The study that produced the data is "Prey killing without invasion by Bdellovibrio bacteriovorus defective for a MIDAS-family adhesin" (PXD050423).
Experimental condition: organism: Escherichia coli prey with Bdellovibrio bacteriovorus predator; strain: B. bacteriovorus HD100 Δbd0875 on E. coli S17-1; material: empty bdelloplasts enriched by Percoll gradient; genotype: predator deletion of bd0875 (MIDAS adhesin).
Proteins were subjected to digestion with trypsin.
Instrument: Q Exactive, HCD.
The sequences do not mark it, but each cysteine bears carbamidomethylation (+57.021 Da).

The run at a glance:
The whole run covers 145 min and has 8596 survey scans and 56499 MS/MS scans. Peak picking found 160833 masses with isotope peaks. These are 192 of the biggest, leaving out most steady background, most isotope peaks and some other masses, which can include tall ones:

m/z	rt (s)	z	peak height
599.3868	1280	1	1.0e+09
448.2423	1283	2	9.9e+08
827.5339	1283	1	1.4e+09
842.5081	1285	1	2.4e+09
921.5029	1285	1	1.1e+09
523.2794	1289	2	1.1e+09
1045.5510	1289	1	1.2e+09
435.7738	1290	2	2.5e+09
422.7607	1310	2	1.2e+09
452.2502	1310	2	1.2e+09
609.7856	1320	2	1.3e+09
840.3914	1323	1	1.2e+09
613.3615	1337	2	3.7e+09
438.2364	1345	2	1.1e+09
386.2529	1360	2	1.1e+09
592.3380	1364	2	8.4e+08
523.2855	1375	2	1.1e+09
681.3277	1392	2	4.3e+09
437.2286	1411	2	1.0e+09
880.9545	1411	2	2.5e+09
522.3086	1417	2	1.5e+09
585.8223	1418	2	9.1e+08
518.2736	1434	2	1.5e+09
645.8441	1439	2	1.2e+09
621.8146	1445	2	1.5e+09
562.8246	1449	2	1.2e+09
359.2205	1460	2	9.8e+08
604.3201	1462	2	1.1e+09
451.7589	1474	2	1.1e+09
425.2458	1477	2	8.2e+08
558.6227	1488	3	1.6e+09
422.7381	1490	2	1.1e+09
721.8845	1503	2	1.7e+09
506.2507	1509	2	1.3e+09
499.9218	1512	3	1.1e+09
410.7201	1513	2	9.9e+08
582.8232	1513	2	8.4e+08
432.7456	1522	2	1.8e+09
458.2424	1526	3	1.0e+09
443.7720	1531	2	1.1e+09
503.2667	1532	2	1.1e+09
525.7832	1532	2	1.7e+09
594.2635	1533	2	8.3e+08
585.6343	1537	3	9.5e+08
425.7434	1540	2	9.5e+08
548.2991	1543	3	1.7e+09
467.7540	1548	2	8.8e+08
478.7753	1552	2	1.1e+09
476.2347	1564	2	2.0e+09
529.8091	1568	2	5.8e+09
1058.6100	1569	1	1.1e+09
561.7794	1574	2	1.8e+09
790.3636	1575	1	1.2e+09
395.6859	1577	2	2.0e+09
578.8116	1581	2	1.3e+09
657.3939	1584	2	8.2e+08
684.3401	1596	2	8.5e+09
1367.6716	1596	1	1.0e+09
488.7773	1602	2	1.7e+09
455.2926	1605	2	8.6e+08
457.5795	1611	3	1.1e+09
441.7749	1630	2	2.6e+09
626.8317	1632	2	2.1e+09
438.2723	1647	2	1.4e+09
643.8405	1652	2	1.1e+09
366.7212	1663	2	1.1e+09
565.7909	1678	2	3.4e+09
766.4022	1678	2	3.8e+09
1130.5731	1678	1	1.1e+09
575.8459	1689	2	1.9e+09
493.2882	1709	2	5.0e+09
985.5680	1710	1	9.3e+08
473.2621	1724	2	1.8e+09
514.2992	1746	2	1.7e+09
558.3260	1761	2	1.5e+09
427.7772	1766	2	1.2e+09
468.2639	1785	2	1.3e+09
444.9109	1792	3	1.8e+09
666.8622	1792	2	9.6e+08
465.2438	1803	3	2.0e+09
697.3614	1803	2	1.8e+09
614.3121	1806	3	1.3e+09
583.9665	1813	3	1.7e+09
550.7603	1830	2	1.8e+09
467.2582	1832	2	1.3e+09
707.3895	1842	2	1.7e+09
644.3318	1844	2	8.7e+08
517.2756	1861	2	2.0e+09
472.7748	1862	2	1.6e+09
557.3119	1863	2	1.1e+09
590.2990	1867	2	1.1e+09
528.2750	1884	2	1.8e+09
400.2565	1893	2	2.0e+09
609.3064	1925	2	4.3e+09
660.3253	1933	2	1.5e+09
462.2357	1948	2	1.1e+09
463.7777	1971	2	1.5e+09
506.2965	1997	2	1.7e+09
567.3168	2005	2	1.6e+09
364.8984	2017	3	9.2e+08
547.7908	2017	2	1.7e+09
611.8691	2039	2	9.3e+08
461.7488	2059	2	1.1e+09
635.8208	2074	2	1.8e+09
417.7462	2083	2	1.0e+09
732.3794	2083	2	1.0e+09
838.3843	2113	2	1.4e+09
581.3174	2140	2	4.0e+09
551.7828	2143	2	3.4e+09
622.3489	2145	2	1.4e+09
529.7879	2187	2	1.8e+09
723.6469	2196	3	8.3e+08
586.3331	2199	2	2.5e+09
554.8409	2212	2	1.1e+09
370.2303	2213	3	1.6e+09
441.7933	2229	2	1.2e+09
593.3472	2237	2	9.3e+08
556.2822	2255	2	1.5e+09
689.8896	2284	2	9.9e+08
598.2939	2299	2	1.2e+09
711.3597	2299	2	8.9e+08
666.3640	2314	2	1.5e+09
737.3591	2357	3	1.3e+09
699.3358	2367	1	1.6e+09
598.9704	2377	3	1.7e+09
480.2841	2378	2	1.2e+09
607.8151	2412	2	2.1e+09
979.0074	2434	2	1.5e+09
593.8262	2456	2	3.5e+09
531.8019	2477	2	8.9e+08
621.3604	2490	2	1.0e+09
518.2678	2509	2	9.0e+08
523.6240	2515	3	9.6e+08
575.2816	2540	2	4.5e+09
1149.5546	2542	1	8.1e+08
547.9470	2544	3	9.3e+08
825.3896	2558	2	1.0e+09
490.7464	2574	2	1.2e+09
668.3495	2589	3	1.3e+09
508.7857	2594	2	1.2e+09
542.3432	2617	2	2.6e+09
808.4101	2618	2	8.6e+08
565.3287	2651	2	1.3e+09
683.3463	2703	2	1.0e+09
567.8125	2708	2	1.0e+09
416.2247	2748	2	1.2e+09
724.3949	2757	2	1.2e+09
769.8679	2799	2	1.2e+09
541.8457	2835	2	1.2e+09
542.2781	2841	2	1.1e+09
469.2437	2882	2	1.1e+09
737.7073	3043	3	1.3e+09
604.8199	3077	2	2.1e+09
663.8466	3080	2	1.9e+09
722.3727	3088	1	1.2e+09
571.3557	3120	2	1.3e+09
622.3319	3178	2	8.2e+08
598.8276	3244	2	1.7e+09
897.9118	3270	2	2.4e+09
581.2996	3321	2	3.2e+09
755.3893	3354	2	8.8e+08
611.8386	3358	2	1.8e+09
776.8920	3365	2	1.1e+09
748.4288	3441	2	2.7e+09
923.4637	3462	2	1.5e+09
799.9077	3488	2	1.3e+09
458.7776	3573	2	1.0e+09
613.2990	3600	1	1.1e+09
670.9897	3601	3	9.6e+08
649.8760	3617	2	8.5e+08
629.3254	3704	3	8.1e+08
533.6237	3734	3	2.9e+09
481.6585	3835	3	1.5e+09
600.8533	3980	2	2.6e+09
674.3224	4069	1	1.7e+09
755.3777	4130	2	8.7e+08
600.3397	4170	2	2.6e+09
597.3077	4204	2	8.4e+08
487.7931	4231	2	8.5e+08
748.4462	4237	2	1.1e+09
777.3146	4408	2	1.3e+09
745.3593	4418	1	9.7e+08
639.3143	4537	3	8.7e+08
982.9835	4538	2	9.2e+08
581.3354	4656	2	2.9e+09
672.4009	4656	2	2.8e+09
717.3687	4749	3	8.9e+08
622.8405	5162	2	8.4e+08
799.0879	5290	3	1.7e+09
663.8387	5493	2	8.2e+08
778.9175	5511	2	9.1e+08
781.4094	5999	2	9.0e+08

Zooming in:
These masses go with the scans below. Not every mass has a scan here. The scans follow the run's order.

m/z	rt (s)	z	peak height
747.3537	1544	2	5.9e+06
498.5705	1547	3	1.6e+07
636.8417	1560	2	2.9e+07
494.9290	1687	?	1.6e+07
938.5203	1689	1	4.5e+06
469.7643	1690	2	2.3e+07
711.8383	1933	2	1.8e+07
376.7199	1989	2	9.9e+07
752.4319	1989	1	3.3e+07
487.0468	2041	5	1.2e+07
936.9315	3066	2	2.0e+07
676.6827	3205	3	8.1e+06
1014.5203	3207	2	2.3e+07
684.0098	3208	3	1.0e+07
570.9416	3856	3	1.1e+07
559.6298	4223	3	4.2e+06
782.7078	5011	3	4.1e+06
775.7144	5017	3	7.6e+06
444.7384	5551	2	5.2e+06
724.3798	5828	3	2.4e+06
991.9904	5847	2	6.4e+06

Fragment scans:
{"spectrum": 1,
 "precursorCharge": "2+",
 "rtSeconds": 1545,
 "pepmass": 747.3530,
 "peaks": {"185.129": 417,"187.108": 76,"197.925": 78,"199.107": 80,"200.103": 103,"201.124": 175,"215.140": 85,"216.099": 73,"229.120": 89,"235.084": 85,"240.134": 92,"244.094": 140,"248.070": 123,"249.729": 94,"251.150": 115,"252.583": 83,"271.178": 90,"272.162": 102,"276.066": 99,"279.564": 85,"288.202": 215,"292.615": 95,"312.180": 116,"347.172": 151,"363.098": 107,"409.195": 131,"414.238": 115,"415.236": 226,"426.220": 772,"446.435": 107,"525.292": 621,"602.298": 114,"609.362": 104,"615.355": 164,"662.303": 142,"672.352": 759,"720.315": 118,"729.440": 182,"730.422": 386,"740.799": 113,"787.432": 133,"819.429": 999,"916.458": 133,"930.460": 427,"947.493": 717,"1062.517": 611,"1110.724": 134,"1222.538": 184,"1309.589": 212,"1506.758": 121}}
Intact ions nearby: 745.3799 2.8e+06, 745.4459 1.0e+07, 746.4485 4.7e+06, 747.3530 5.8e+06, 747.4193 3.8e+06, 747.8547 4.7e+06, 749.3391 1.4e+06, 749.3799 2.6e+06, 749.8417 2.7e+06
Fragment matches: b2+ = 185.129; internal LS = 201.124; internal DQ-CO = 216.099; internal DQ = 244.094; internal SC = 248.070; b3+ = 272.162; internal CD = 276.066; y2+ = 312.180; internal SCD = 363.098; y3-NH3+ = 409.195; y3+ = 426.220; y4+ = 525.292; y5+ = 672.352; y6+ = 819.429; y7-NH3+ = 930.460; y7+ = 947.493; y8+ = 1062.517; y9+ = 1222.538; y10+ = 1309.589
Assignment: ALSCDQFFVNHR
P(correct): 99%

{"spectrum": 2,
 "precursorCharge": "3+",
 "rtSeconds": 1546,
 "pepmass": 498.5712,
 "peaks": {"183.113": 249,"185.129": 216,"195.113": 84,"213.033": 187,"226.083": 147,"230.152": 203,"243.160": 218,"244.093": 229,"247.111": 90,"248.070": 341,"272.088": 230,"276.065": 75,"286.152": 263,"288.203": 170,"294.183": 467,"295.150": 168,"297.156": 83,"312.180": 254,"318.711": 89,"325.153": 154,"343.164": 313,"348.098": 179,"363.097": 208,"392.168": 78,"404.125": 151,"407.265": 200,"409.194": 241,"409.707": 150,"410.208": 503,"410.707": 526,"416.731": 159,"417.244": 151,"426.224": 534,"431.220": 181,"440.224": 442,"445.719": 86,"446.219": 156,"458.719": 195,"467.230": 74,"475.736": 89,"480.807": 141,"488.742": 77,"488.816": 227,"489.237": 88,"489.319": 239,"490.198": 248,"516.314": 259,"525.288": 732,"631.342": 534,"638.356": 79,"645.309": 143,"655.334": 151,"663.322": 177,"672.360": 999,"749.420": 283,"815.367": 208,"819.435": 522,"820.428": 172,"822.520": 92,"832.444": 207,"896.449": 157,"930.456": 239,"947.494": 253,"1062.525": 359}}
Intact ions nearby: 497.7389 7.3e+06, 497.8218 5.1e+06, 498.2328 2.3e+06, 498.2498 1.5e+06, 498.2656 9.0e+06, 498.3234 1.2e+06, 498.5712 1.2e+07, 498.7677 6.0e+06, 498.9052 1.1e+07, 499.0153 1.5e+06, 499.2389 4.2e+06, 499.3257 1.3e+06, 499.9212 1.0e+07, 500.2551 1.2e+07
Same neutral mass as scan 1, at another charge and at about the same time. Shared peaks include scan 1's b2+, y2+, y3+, y4+, y5+, y6+, y7+ and y8+.
Fragment matches: b2+ = 185.129; y2-NH3+ = 295.150; y2+ = 312.180; internal SCD = 363.097; internal CDQ = 404.125; y3-NH3+ = 409.194; y3+ = 426.224; y4+ = 525.288; y5-NH3+ = 655.334; y5+ = 672.360; y6+ = 819.435; y7-NH3+ = 930.456; y7+ = 947.494; y8+ = 1062.525
Assignment: ALSCDQFFVNHR
P(correct): 99%

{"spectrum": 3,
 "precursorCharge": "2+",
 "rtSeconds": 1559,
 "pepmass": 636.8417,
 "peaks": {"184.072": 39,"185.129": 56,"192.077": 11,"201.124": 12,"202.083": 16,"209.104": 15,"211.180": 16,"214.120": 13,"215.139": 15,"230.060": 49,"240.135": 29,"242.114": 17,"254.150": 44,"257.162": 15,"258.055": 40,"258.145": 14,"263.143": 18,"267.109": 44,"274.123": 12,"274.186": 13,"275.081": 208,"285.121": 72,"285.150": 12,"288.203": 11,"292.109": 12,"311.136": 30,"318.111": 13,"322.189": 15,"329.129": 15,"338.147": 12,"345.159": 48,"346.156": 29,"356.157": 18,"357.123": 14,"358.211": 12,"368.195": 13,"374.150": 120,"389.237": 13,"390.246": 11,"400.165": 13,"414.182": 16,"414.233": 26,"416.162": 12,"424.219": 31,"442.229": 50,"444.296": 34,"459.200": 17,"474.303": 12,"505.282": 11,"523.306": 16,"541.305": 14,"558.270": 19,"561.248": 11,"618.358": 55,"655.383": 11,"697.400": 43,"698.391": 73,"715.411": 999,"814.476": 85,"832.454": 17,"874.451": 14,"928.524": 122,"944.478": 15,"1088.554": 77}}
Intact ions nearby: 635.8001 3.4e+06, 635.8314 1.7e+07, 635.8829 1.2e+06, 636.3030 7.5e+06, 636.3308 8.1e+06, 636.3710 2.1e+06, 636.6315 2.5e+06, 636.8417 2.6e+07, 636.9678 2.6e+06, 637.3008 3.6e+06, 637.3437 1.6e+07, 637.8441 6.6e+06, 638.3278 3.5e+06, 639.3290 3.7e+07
Fragment matches: b2+ = 185.129; internal SL = 201.124; internal NV = 214.120; internal PGS = 242.114; internal VPG = 254.150; y2-NH3+ = 257.162; internal IC = 274.123; y2+ = 274.186; internal CN = 275.081; b3+ = 345.159; y7++ = 358.211; internal NVPG = 368.195; internal CNV = 374.150; internal PGSSL = 442.229; b4+ = 459.200; y4+ = 474.303; b5+ = 558.270; y6+ = 618.358; y7-H2O+ = 697.400; y7-NH3+ = 698.391; y7+ = 715.411; y8+ = 814.476; y9+ = 928.524; y10+ = 1088.554
Assignment: AICNVPGSSLVR
P(correct): 99%

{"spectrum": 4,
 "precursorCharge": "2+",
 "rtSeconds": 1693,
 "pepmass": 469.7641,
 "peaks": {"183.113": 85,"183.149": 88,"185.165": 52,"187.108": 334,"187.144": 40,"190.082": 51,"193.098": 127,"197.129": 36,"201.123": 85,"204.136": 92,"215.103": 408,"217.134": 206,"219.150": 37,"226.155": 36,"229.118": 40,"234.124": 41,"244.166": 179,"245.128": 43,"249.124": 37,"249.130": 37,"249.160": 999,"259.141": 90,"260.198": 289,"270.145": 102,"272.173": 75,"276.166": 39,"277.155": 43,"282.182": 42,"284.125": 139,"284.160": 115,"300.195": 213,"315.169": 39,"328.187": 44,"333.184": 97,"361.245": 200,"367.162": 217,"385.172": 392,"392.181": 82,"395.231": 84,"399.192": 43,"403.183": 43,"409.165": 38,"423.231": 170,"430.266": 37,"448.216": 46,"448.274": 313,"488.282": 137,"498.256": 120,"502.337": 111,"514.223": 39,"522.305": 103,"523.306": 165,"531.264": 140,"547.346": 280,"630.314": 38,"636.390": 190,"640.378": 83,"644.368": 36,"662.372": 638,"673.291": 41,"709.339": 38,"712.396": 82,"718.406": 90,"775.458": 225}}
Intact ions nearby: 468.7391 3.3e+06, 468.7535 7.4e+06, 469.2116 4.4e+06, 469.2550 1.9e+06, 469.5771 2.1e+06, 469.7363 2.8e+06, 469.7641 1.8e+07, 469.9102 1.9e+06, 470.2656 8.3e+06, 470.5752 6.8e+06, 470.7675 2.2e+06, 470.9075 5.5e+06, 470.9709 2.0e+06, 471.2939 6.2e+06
Fragment matches: a2+ = 249.160; y2+ = 260.198; b2+ = 277.155; internal LDV = 328.187; y3+ = 361.245; b3+ = 392.181; internal DVST = 403.183; y4-H2O+ = 430.266; y4+ = 448.274; y5+ = 547.346; y6-H2O+ = 644.368; y6+ = 662.372; y7+ = 775.458
Assignment: YLDVSTLK
P(correct): 99%

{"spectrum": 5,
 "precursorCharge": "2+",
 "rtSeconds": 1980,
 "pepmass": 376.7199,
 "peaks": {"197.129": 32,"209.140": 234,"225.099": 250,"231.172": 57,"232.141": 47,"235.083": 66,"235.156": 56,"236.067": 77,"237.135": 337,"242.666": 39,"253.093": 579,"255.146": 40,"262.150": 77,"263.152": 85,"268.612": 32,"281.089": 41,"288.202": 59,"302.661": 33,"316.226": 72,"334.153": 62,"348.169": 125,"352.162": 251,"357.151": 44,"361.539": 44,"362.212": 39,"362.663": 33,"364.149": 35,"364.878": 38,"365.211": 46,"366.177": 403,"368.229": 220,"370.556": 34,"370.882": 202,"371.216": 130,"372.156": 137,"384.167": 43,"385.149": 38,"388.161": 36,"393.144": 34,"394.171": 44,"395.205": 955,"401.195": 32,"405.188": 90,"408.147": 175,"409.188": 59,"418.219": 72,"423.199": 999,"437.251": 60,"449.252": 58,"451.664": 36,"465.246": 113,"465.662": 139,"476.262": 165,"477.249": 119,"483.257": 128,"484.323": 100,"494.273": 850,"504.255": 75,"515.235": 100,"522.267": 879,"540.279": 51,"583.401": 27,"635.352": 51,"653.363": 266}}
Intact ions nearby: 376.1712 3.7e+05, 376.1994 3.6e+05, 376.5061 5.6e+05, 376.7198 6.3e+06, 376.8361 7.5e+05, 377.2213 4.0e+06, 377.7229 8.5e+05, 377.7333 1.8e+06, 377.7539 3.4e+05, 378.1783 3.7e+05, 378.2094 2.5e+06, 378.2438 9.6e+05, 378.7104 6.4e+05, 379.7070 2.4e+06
Fragment matches: y2+ = 231.172; y3+ = 368.229; y4-H2O+ = 465.246; y4+ = 483.257; a5+ = 494.273; b5-H2O+ = 504.255; b5+ = 522.267; y6-H2O+ = 635.352; y6+ = 653.363
Assignment: VGLDHVL
P(correct): 95%

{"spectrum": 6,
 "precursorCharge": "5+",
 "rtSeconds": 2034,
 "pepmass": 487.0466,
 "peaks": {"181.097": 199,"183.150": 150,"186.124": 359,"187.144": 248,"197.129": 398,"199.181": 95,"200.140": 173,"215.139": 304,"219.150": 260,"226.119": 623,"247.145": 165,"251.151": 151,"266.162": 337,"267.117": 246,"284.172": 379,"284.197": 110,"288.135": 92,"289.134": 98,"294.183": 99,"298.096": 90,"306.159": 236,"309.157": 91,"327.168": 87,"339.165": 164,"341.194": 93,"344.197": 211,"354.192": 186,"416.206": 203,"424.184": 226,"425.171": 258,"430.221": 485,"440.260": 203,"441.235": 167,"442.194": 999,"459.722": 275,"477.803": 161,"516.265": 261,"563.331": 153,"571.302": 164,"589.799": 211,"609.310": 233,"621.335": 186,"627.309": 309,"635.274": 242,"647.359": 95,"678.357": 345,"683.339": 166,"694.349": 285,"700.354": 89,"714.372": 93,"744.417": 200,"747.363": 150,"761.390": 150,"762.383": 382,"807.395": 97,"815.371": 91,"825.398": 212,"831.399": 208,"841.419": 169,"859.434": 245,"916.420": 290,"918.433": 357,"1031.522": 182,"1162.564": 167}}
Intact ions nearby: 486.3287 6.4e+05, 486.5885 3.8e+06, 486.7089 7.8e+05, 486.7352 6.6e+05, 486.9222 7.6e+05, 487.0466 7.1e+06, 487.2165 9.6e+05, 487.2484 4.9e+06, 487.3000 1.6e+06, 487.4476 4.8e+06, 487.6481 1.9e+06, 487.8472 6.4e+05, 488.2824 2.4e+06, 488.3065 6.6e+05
Fragment matches: b2+ = 186.124; y2-H2O+ = 266.162; y2+ = 284.172; internal PQT-H2O = 309.157; internal PQT = 327.168; y5-NH3++ = 339.165; y6++ = 416.206; internal PTLE = 441.235; internal PQTD = 442.194; y7++ = 459.722; y8++ = 516.265; y9++ = 589.799; b6+ = 627.309; y5+ = 694.349; y11++ = 747.363; b8-H2O+ = 807.395; y6+ = 831.399; y7+ = 918.433; y8+ = 1031.522
Assignment: GKPQTDPTLEWFLSHCHIHK
P(correct): 99%

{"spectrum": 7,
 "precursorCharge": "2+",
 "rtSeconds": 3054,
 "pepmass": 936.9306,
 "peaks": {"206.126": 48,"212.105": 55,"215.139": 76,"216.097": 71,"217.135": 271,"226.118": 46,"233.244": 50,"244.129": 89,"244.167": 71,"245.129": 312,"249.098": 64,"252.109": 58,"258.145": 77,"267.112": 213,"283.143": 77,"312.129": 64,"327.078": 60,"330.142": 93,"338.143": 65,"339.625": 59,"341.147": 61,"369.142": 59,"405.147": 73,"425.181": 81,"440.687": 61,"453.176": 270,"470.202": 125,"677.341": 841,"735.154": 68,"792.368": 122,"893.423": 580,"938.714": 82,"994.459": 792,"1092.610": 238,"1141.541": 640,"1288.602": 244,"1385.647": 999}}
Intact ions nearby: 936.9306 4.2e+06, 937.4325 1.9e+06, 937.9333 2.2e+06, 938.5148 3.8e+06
Fragment matches: internal NP = 212.105; b3+ = 216.097; internal PF-CO = 217.135; internal PF = 245.129; internal GTGN = 330.142; b6-H2O+ = 470.202; y6+ = 677.341; y7+ = 792.368; y8+ = 893.423; y9+ = 994.459; y10+ = 1141.541; y11+ = 1288.602; y12+ = 1385.647
Assignment: SAGTGNPFFTTDSAACLR
P(correct): 90%

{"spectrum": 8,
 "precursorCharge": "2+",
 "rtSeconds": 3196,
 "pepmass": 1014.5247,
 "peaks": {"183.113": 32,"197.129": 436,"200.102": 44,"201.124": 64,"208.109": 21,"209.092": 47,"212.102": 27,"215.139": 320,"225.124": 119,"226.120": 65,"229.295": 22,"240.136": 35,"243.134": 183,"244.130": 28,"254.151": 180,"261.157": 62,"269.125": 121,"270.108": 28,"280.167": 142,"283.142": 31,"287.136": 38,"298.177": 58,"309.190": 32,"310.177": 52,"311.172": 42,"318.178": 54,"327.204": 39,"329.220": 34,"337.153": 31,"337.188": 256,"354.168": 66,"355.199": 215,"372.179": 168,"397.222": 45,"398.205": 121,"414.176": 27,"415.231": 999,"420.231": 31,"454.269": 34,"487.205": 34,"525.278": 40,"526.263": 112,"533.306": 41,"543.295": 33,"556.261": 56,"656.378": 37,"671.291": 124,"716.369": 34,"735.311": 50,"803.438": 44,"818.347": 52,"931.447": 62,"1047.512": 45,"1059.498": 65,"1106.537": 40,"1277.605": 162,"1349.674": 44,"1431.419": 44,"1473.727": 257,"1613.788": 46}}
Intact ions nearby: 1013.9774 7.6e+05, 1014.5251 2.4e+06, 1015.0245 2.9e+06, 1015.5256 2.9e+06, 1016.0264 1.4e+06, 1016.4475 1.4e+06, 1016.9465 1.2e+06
Fragment matches: b2-H2O+ = 183.113; internal PV = 197.129; b2+ = 201.124; internal QP = 226.120; y2-NH3+ = 244.130; internal PVG = 254.151; y2+ = 261.157; internal PGN = 269.125; b3-H2O+ = 280.167; internal QPG = 283.142; b3+ = 298.177; y3+ = 318.178; internal TPVG = 355.199; y4-H2O+ = 397.222; y4-NH3+ = 398.205; y4+ = 415.231; b5+ = 454.269; y5-NH3+ = 526.263; y5+ = 543.295; internal PVTEE = 556.261; y6+ = 656.378; internal PVTEED = 671.291; y7+ = 803.438; y9+ = 1047.512; y11+ = 1277.605; y13+ = 1473.727
Assignment: VTPVGTPVTEEDFLQPGNK
P(correct): 90%

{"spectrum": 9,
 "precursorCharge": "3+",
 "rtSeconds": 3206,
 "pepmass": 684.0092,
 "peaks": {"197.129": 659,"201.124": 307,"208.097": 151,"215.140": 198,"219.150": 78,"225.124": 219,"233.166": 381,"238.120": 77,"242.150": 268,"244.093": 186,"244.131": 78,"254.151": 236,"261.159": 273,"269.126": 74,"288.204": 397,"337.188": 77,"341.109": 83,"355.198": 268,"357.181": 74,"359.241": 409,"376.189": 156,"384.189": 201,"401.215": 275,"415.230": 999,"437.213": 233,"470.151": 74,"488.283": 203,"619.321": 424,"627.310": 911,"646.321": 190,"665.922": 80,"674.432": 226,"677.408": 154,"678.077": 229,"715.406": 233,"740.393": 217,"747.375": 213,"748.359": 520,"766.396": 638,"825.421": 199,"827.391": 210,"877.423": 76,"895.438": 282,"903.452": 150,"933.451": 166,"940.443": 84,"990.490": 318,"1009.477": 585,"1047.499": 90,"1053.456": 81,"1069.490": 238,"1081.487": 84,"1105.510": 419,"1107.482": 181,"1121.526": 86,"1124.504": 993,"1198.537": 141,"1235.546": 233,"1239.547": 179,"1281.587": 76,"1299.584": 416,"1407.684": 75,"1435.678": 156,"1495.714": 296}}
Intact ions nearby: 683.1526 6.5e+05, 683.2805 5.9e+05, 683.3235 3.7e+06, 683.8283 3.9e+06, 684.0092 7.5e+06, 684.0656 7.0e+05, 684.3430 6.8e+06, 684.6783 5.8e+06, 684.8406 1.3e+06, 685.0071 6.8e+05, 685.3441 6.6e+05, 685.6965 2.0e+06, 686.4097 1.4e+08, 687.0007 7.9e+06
Against scan 8, this peptide measures about 21.97 Da heavier. Recurring here: scan 8's b2+, y2+ and y4+. Shifted by that mass: that scan's y9+ to 1069.490, y11+ to 1299.584, y13+ to 1495.714.
Fragment matches: b2+ = 201.124; y2-NH3+ = 244.131; internal PVG = 254.151; y2+ = 261.159; internal PGN = 269.126; internal TPVG = 355.198; y4+ = 415.230; y13++ = 748.359; y15++ = 827.391; y8+ = 940.443; y9+ = 1069.490; y10+ = 1198.537; y11-H2O+ = 1281.587; y11+ = 1299.584; y13+ = 1495.714
Assignment: VTPVGTPVTEEDFLQPGNK and a sodium ion in place of a proton (+21.982 Da), position not fixed by the fragments
P(correct): 90%

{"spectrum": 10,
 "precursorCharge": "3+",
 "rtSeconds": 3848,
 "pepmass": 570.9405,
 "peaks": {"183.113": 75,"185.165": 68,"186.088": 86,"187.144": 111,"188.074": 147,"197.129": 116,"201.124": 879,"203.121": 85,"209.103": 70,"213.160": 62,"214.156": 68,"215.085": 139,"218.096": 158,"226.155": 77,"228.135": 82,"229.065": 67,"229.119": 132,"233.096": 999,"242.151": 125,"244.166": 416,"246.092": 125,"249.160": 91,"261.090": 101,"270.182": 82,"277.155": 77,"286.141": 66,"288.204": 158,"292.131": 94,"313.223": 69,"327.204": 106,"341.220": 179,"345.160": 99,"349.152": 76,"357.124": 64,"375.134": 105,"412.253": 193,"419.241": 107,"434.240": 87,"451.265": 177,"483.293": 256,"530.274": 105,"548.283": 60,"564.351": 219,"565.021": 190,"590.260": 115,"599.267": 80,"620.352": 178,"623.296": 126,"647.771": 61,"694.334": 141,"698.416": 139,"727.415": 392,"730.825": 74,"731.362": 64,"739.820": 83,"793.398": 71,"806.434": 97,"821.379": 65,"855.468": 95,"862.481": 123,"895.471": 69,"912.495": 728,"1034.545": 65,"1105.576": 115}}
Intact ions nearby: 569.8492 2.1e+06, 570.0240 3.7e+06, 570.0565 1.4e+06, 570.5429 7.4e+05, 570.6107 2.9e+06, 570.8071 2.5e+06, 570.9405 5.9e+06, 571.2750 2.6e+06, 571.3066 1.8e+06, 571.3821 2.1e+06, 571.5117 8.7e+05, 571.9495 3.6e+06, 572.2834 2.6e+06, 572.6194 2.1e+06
Fragment matches: a3+ = 214.156; b3+ = 242.151; y3+ = 419.241; y4-H2O+ = 530.274; y4+ = 548.283; b8+ = 793.398; y7+ = 821.379
Assignment: GLAIDTALPSGEEFPR with a potassium ion in place of a proton (+37.956 Da); the site is not settled
P(correct): 40%
Other contenders: none of these (prob. 60%)

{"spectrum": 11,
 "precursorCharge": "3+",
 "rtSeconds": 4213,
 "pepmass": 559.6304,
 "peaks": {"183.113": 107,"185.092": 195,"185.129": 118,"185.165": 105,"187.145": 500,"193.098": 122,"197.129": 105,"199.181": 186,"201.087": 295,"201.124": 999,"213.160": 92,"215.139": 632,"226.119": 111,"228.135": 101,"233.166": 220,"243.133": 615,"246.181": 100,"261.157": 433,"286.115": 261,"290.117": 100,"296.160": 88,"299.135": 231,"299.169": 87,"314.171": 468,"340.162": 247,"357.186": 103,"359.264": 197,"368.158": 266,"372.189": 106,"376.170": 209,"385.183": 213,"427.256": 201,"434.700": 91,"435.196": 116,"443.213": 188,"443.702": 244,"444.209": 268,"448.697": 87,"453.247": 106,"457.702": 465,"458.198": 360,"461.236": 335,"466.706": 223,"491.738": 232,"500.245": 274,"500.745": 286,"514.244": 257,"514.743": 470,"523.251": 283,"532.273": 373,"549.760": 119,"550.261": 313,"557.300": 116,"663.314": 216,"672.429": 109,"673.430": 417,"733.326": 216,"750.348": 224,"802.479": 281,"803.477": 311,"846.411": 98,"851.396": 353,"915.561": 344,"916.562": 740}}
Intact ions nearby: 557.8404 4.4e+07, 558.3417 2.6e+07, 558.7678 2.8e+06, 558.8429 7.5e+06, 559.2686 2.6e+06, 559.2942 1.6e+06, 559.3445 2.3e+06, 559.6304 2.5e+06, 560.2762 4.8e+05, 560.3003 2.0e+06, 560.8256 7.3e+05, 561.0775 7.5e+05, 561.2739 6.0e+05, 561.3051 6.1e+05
Fragment matches: y2+ = 261.157; b4+ = 286.115; a5+ = 357.186; b5-NH3+ = 368.158; y3-H2O+ = 372.189; b5+ = 385.183; y4-NH3+ = 444.209; y4+ = 461.236; y5+ = 532.273; y6+ = 663.314; y7-NH3+ = 733.326; y7+ = 750.348; y8+ = 851.396
Assignment: NGGGVILTITSMAAENK at M+1
P(correct): 99%

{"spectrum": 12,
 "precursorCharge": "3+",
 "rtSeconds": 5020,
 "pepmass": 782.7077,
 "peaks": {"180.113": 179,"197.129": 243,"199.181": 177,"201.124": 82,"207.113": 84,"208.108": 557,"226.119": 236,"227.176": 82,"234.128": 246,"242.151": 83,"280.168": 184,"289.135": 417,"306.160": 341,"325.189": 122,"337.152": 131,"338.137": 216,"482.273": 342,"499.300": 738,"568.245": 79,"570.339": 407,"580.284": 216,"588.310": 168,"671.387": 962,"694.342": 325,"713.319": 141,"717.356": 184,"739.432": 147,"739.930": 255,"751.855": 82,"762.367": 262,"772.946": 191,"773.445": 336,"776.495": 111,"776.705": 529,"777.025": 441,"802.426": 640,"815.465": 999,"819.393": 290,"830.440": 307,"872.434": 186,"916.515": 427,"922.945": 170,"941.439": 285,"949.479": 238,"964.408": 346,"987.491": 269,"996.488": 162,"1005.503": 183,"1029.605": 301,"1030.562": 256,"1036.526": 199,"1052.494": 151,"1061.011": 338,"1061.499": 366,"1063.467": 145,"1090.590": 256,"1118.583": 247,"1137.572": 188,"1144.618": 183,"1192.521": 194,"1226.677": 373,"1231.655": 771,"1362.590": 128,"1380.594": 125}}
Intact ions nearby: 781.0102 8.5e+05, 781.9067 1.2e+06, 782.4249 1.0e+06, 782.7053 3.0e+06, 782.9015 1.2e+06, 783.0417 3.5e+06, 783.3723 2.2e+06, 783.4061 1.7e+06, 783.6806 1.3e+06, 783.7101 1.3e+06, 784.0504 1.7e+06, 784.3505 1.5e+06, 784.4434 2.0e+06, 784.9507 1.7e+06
Fragment matches: b2-H2O+ = 208.108; b2+ = 226.119; internal QI = 242.151; internal PQV = 325.189; b3-H2O+ = 337.152; b3-NH3+ = 338.137; y4-NH3+ = 482.273; y4+ = 499.300; y5+ = 570.339; y6+ = 671.387; y12++ = 694.342; b6-H2O+ = 713.319; y13++ = 751.855; parent-H2O+++ = 776.705; parent-NH3+++ = 777.025; y7+ = 802.426; y15++ = 872.434; y16++ = 922.945; b8-H2O+ = 941.439; y8+ = 949.479; y17-H2O++ = 987.491; y17++ = 996.488; y9+ = 1036.526; y18-NH3++ = 1052.494; y18++ = 1061.011; y10+ = 1137.572; b10-NH3+ = 1192.521; b12-NH3+ = 1380.594
Assignment: QPEFTQIDVETSFMTAPQVR with a sodium ion in place of a proton (+21.982 Da); the site is not settled
P(correct): 90%

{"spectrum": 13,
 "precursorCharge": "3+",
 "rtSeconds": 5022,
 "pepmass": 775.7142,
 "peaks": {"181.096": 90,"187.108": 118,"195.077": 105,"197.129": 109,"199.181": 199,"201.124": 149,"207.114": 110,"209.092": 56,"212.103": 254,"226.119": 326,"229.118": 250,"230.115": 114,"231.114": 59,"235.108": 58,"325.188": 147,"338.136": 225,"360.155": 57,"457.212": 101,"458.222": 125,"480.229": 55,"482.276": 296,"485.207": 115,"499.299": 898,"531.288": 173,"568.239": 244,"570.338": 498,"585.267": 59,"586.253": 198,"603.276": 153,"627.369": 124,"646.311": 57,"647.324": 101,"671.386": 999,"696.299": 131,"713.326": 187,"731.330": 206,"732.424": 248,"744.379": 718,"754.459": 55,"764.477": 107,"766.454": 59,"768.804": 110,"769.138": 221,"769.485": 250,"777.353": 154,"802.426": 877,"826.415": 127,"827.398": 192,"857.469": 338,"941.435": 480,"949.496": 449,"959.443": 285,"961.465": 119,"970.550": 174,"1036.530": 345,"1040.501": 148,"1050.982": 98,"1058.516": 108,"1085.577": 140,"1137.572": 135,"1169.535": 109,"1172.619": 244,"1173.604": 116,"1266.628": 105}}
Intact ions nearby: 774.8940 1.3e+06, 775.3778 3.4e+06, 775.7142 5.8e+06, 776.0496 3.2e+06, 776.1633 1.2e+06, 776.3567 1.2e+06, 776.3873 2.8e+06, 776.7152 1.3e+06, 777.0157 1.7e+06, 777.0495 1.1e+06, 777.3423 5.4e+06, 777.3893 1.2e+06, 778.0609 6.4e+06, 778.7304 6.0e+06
Fragment matches: internal ID-CO = 201.124; internal SF-CO = 207.114; b2-NH3+ = 209.092; internal TQ-H2O = 212.103; b2+ = 226.119; internal ID = 229.118; internal TQ = 230.115; internal SF = 235.108; internal PQV = 325.188; b3-NH3+ = 338.136; internal TQID = 458.222; y4-NH3+ = 482.276; b4-NH3+ = 485.207; y4+ = 499.299; y5+ = 570.338; b5-H2O+ = 585.267; b5-NH3+ = 586.253; b5+ = 603.276; y6+ = 671.386; b6-H2O+ = 713.326; b6+ = 731.330; y7+ = 802.426; b7-H2O+ = 826.415; b7-NH3+ = 827.398; b8-H2O+ = 941.435; y8+ = 949.496; b8+ = 959.443; y9+ = 1036.530; b9-H2O+ = 1040.501; b9+ = 1058.516; y10+ = 1137.572; y11+ = 1266.628
Assignment: QPEFTQIDVETSFMTAPQVR at M+1
P(correct): 99%

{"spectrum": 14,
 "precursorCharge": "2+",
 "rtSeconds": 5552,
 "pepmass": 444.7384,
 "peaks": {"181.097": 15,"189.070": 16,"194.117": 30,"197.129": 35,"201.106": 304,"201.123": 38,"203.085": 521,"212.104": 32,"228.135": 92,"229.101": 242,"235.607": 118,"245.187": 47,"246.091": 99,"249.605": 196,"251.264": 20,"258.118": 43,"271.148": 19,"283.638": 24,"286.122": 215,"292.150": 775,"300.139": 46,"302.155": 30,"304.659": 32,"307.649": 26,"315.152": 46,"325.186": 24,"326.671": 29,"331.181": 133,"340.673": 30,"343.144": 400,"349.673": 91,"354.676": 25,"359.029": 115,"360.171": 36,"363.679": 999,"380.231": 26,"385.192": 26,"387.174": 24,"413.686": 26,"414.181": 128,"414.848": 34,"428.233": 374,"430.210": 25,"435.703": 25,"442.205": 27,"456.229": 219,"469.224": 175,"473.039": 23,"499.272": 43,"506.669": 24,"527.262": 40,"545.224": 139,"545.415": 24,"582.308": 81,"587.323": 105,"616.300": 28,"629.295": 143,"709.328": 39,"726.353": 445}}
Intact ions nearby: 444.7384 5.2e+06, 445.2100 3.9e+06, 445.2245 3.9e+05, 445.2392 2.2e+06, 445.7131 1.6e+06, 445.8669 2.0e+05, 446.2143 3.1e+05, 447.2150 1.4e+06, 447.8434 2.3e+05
Fragment matches: no ion series assigned
Assignment: no reliable match

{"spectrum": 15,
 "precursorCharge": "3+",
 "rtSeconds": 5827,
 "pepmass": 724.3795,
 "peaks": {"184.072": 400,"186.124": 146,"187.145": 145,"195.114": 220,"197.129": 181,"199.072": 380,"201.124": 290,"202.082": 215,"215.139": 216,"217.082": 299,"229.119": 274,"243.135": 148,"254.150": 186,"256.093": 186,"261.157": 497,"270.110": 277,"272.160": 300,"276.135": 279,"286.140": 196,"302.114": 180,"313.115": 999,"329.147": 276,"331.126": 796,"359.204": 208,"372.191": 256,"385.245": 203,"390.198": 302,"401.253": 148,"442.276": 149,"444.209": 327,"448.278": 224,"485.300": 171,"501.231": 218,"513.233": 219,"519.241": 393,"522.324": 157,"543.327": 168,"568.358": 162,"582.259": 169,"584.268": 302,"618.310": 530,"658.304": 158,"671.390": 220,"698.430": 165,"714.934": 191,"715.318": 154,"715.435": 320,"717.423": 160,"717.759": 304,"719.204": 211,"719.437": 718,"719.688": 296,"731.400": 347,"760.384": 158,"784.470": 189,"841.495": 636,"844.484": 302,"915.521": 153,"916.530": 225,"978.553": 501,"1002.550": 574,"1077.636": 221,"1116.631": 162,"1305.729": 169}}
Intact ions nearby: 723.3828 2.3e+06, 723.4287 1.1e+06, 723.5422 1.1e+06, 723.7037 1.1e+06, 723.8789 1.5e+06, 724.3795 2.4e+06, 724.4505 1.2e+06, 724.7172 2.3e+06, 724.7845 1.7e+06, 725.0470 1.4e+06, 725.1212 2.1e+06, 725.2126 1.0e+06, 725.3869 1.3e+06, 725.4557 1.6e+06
Fragment matches: a2+ = 186.124; b3+ = 329.147; y3+ = 359.204; y5+ = 543.327; y6+ = 671.390; y7+ = 784.470; y8+ = 841.495; y9+ = 978.553; y10+ = 1077.636; y12+ = 1305.729
Assignment: [Carbamyl]-GLDASIEHDIVHGLQALPSR
P(correct): 30%
Other contenders: none of these (prob. 70%)

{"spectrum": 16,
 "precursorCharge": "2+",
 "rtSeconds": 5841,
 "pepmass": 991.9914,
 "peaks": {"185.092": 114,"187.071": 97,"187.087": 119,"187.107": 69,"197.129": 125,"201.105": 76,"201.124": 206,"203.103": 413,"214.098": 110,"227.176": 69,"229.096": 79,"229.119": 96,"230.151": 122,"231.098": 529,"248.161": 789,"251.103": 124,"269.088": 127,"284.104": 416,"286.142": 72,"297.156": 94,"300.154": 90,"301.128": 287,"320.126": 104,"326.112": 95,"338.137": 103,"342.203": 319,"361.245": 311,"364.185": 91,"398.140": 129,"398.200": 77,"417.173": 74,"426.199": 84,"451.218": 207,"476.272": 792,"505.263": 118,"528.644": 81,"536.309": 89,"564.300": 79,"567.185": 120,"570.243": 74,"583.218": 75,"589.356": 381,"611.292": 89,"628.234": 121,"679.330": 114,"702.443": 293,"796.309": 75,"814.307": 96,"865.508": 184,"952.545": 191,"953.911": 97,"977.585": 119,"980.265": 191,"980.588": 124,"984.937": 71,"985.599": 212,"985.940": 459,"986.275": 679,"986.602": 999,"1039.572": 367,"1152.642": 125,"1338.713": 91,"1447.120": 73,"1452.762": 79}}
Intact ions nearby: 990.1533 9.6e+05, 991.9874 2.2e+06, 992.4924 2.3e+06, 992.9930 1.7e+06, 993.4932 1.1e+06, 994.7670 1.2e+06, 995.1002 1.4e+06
Fragment matches: a2+ = 203.103; y2-H2O+ = 230.151; b2+ = 231.098; y2+ = 248.161; internal GEL = 300.154; internal SSY-H2O = 320.126; internal SSY = 338.137; internal LID = 342.203; y3+ = 361.245; internal SYL = 364.185; b3+ = 417.173; internal LSSY = 451.218; y4+ = 476.272; internal YLID = 505.263; y5+ = 589.356; b5-NH3+ = 628.234; y6+ = 702.443; b7-NH3+ = 814.307; y7+ = 865.508; y8+ = 952.545; y9+ = 1039.572; y10+ = 1152.642; y12+ = 1338.713; y13+ = 1452.762
Assignment: TEWNNGELSSYLIDITK
P(correct): 99%

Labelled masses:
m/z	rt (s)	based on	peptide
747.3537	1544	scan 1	ALSCDQFFVNHR
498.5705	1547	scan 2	ALSCDQFFVNHR
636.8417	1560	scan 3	AICNVPGSSLVR
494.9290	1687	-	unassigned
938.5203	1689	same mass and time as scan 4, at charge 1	YLDVSTLK
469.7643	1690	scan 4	YLDVSTLK
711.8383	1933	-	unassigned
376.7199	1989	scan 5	VGLDHVL
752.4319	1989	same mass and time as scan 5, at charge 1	VGLDHVL
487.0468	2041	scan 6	GKPQTDPTLEWFLSHCHIHK
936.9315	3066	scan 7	SAGTGNPFFTTDSAACLR
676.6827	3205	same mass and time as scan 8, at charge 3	VTPVGTPVTEEDFLQPGNK
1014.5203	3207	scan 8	VTPVGTPVTEEDFLQPGNK
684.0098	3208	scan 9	VTPVGTPVTEEDFLQPGNK, carrying a sodium ion in place of a proton (+21.982 Da) at an undetermined site
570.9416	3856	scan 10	GLAIDTALPSGEEFPR with a potassium ion in place of a proton (+37.956 Da); the site is not settled (only a guess)
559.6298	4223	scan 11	NGGGVILTITSMAAENK at M+1
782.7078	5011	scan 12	QPEFTQIDVETSFMTAPQVR plus a sodium ion in place of a proton (+21.982 Da), site not determined
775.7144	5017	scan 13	QPEFTQIDVETSFMTAPQVR at M+1
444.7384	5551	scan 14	unassigned
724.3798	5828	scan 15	[Carbamyl]-GLDASIEHDIVHGLQALPSR (only a guess)
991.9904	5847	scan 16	TEWNNGELSSYLIDITK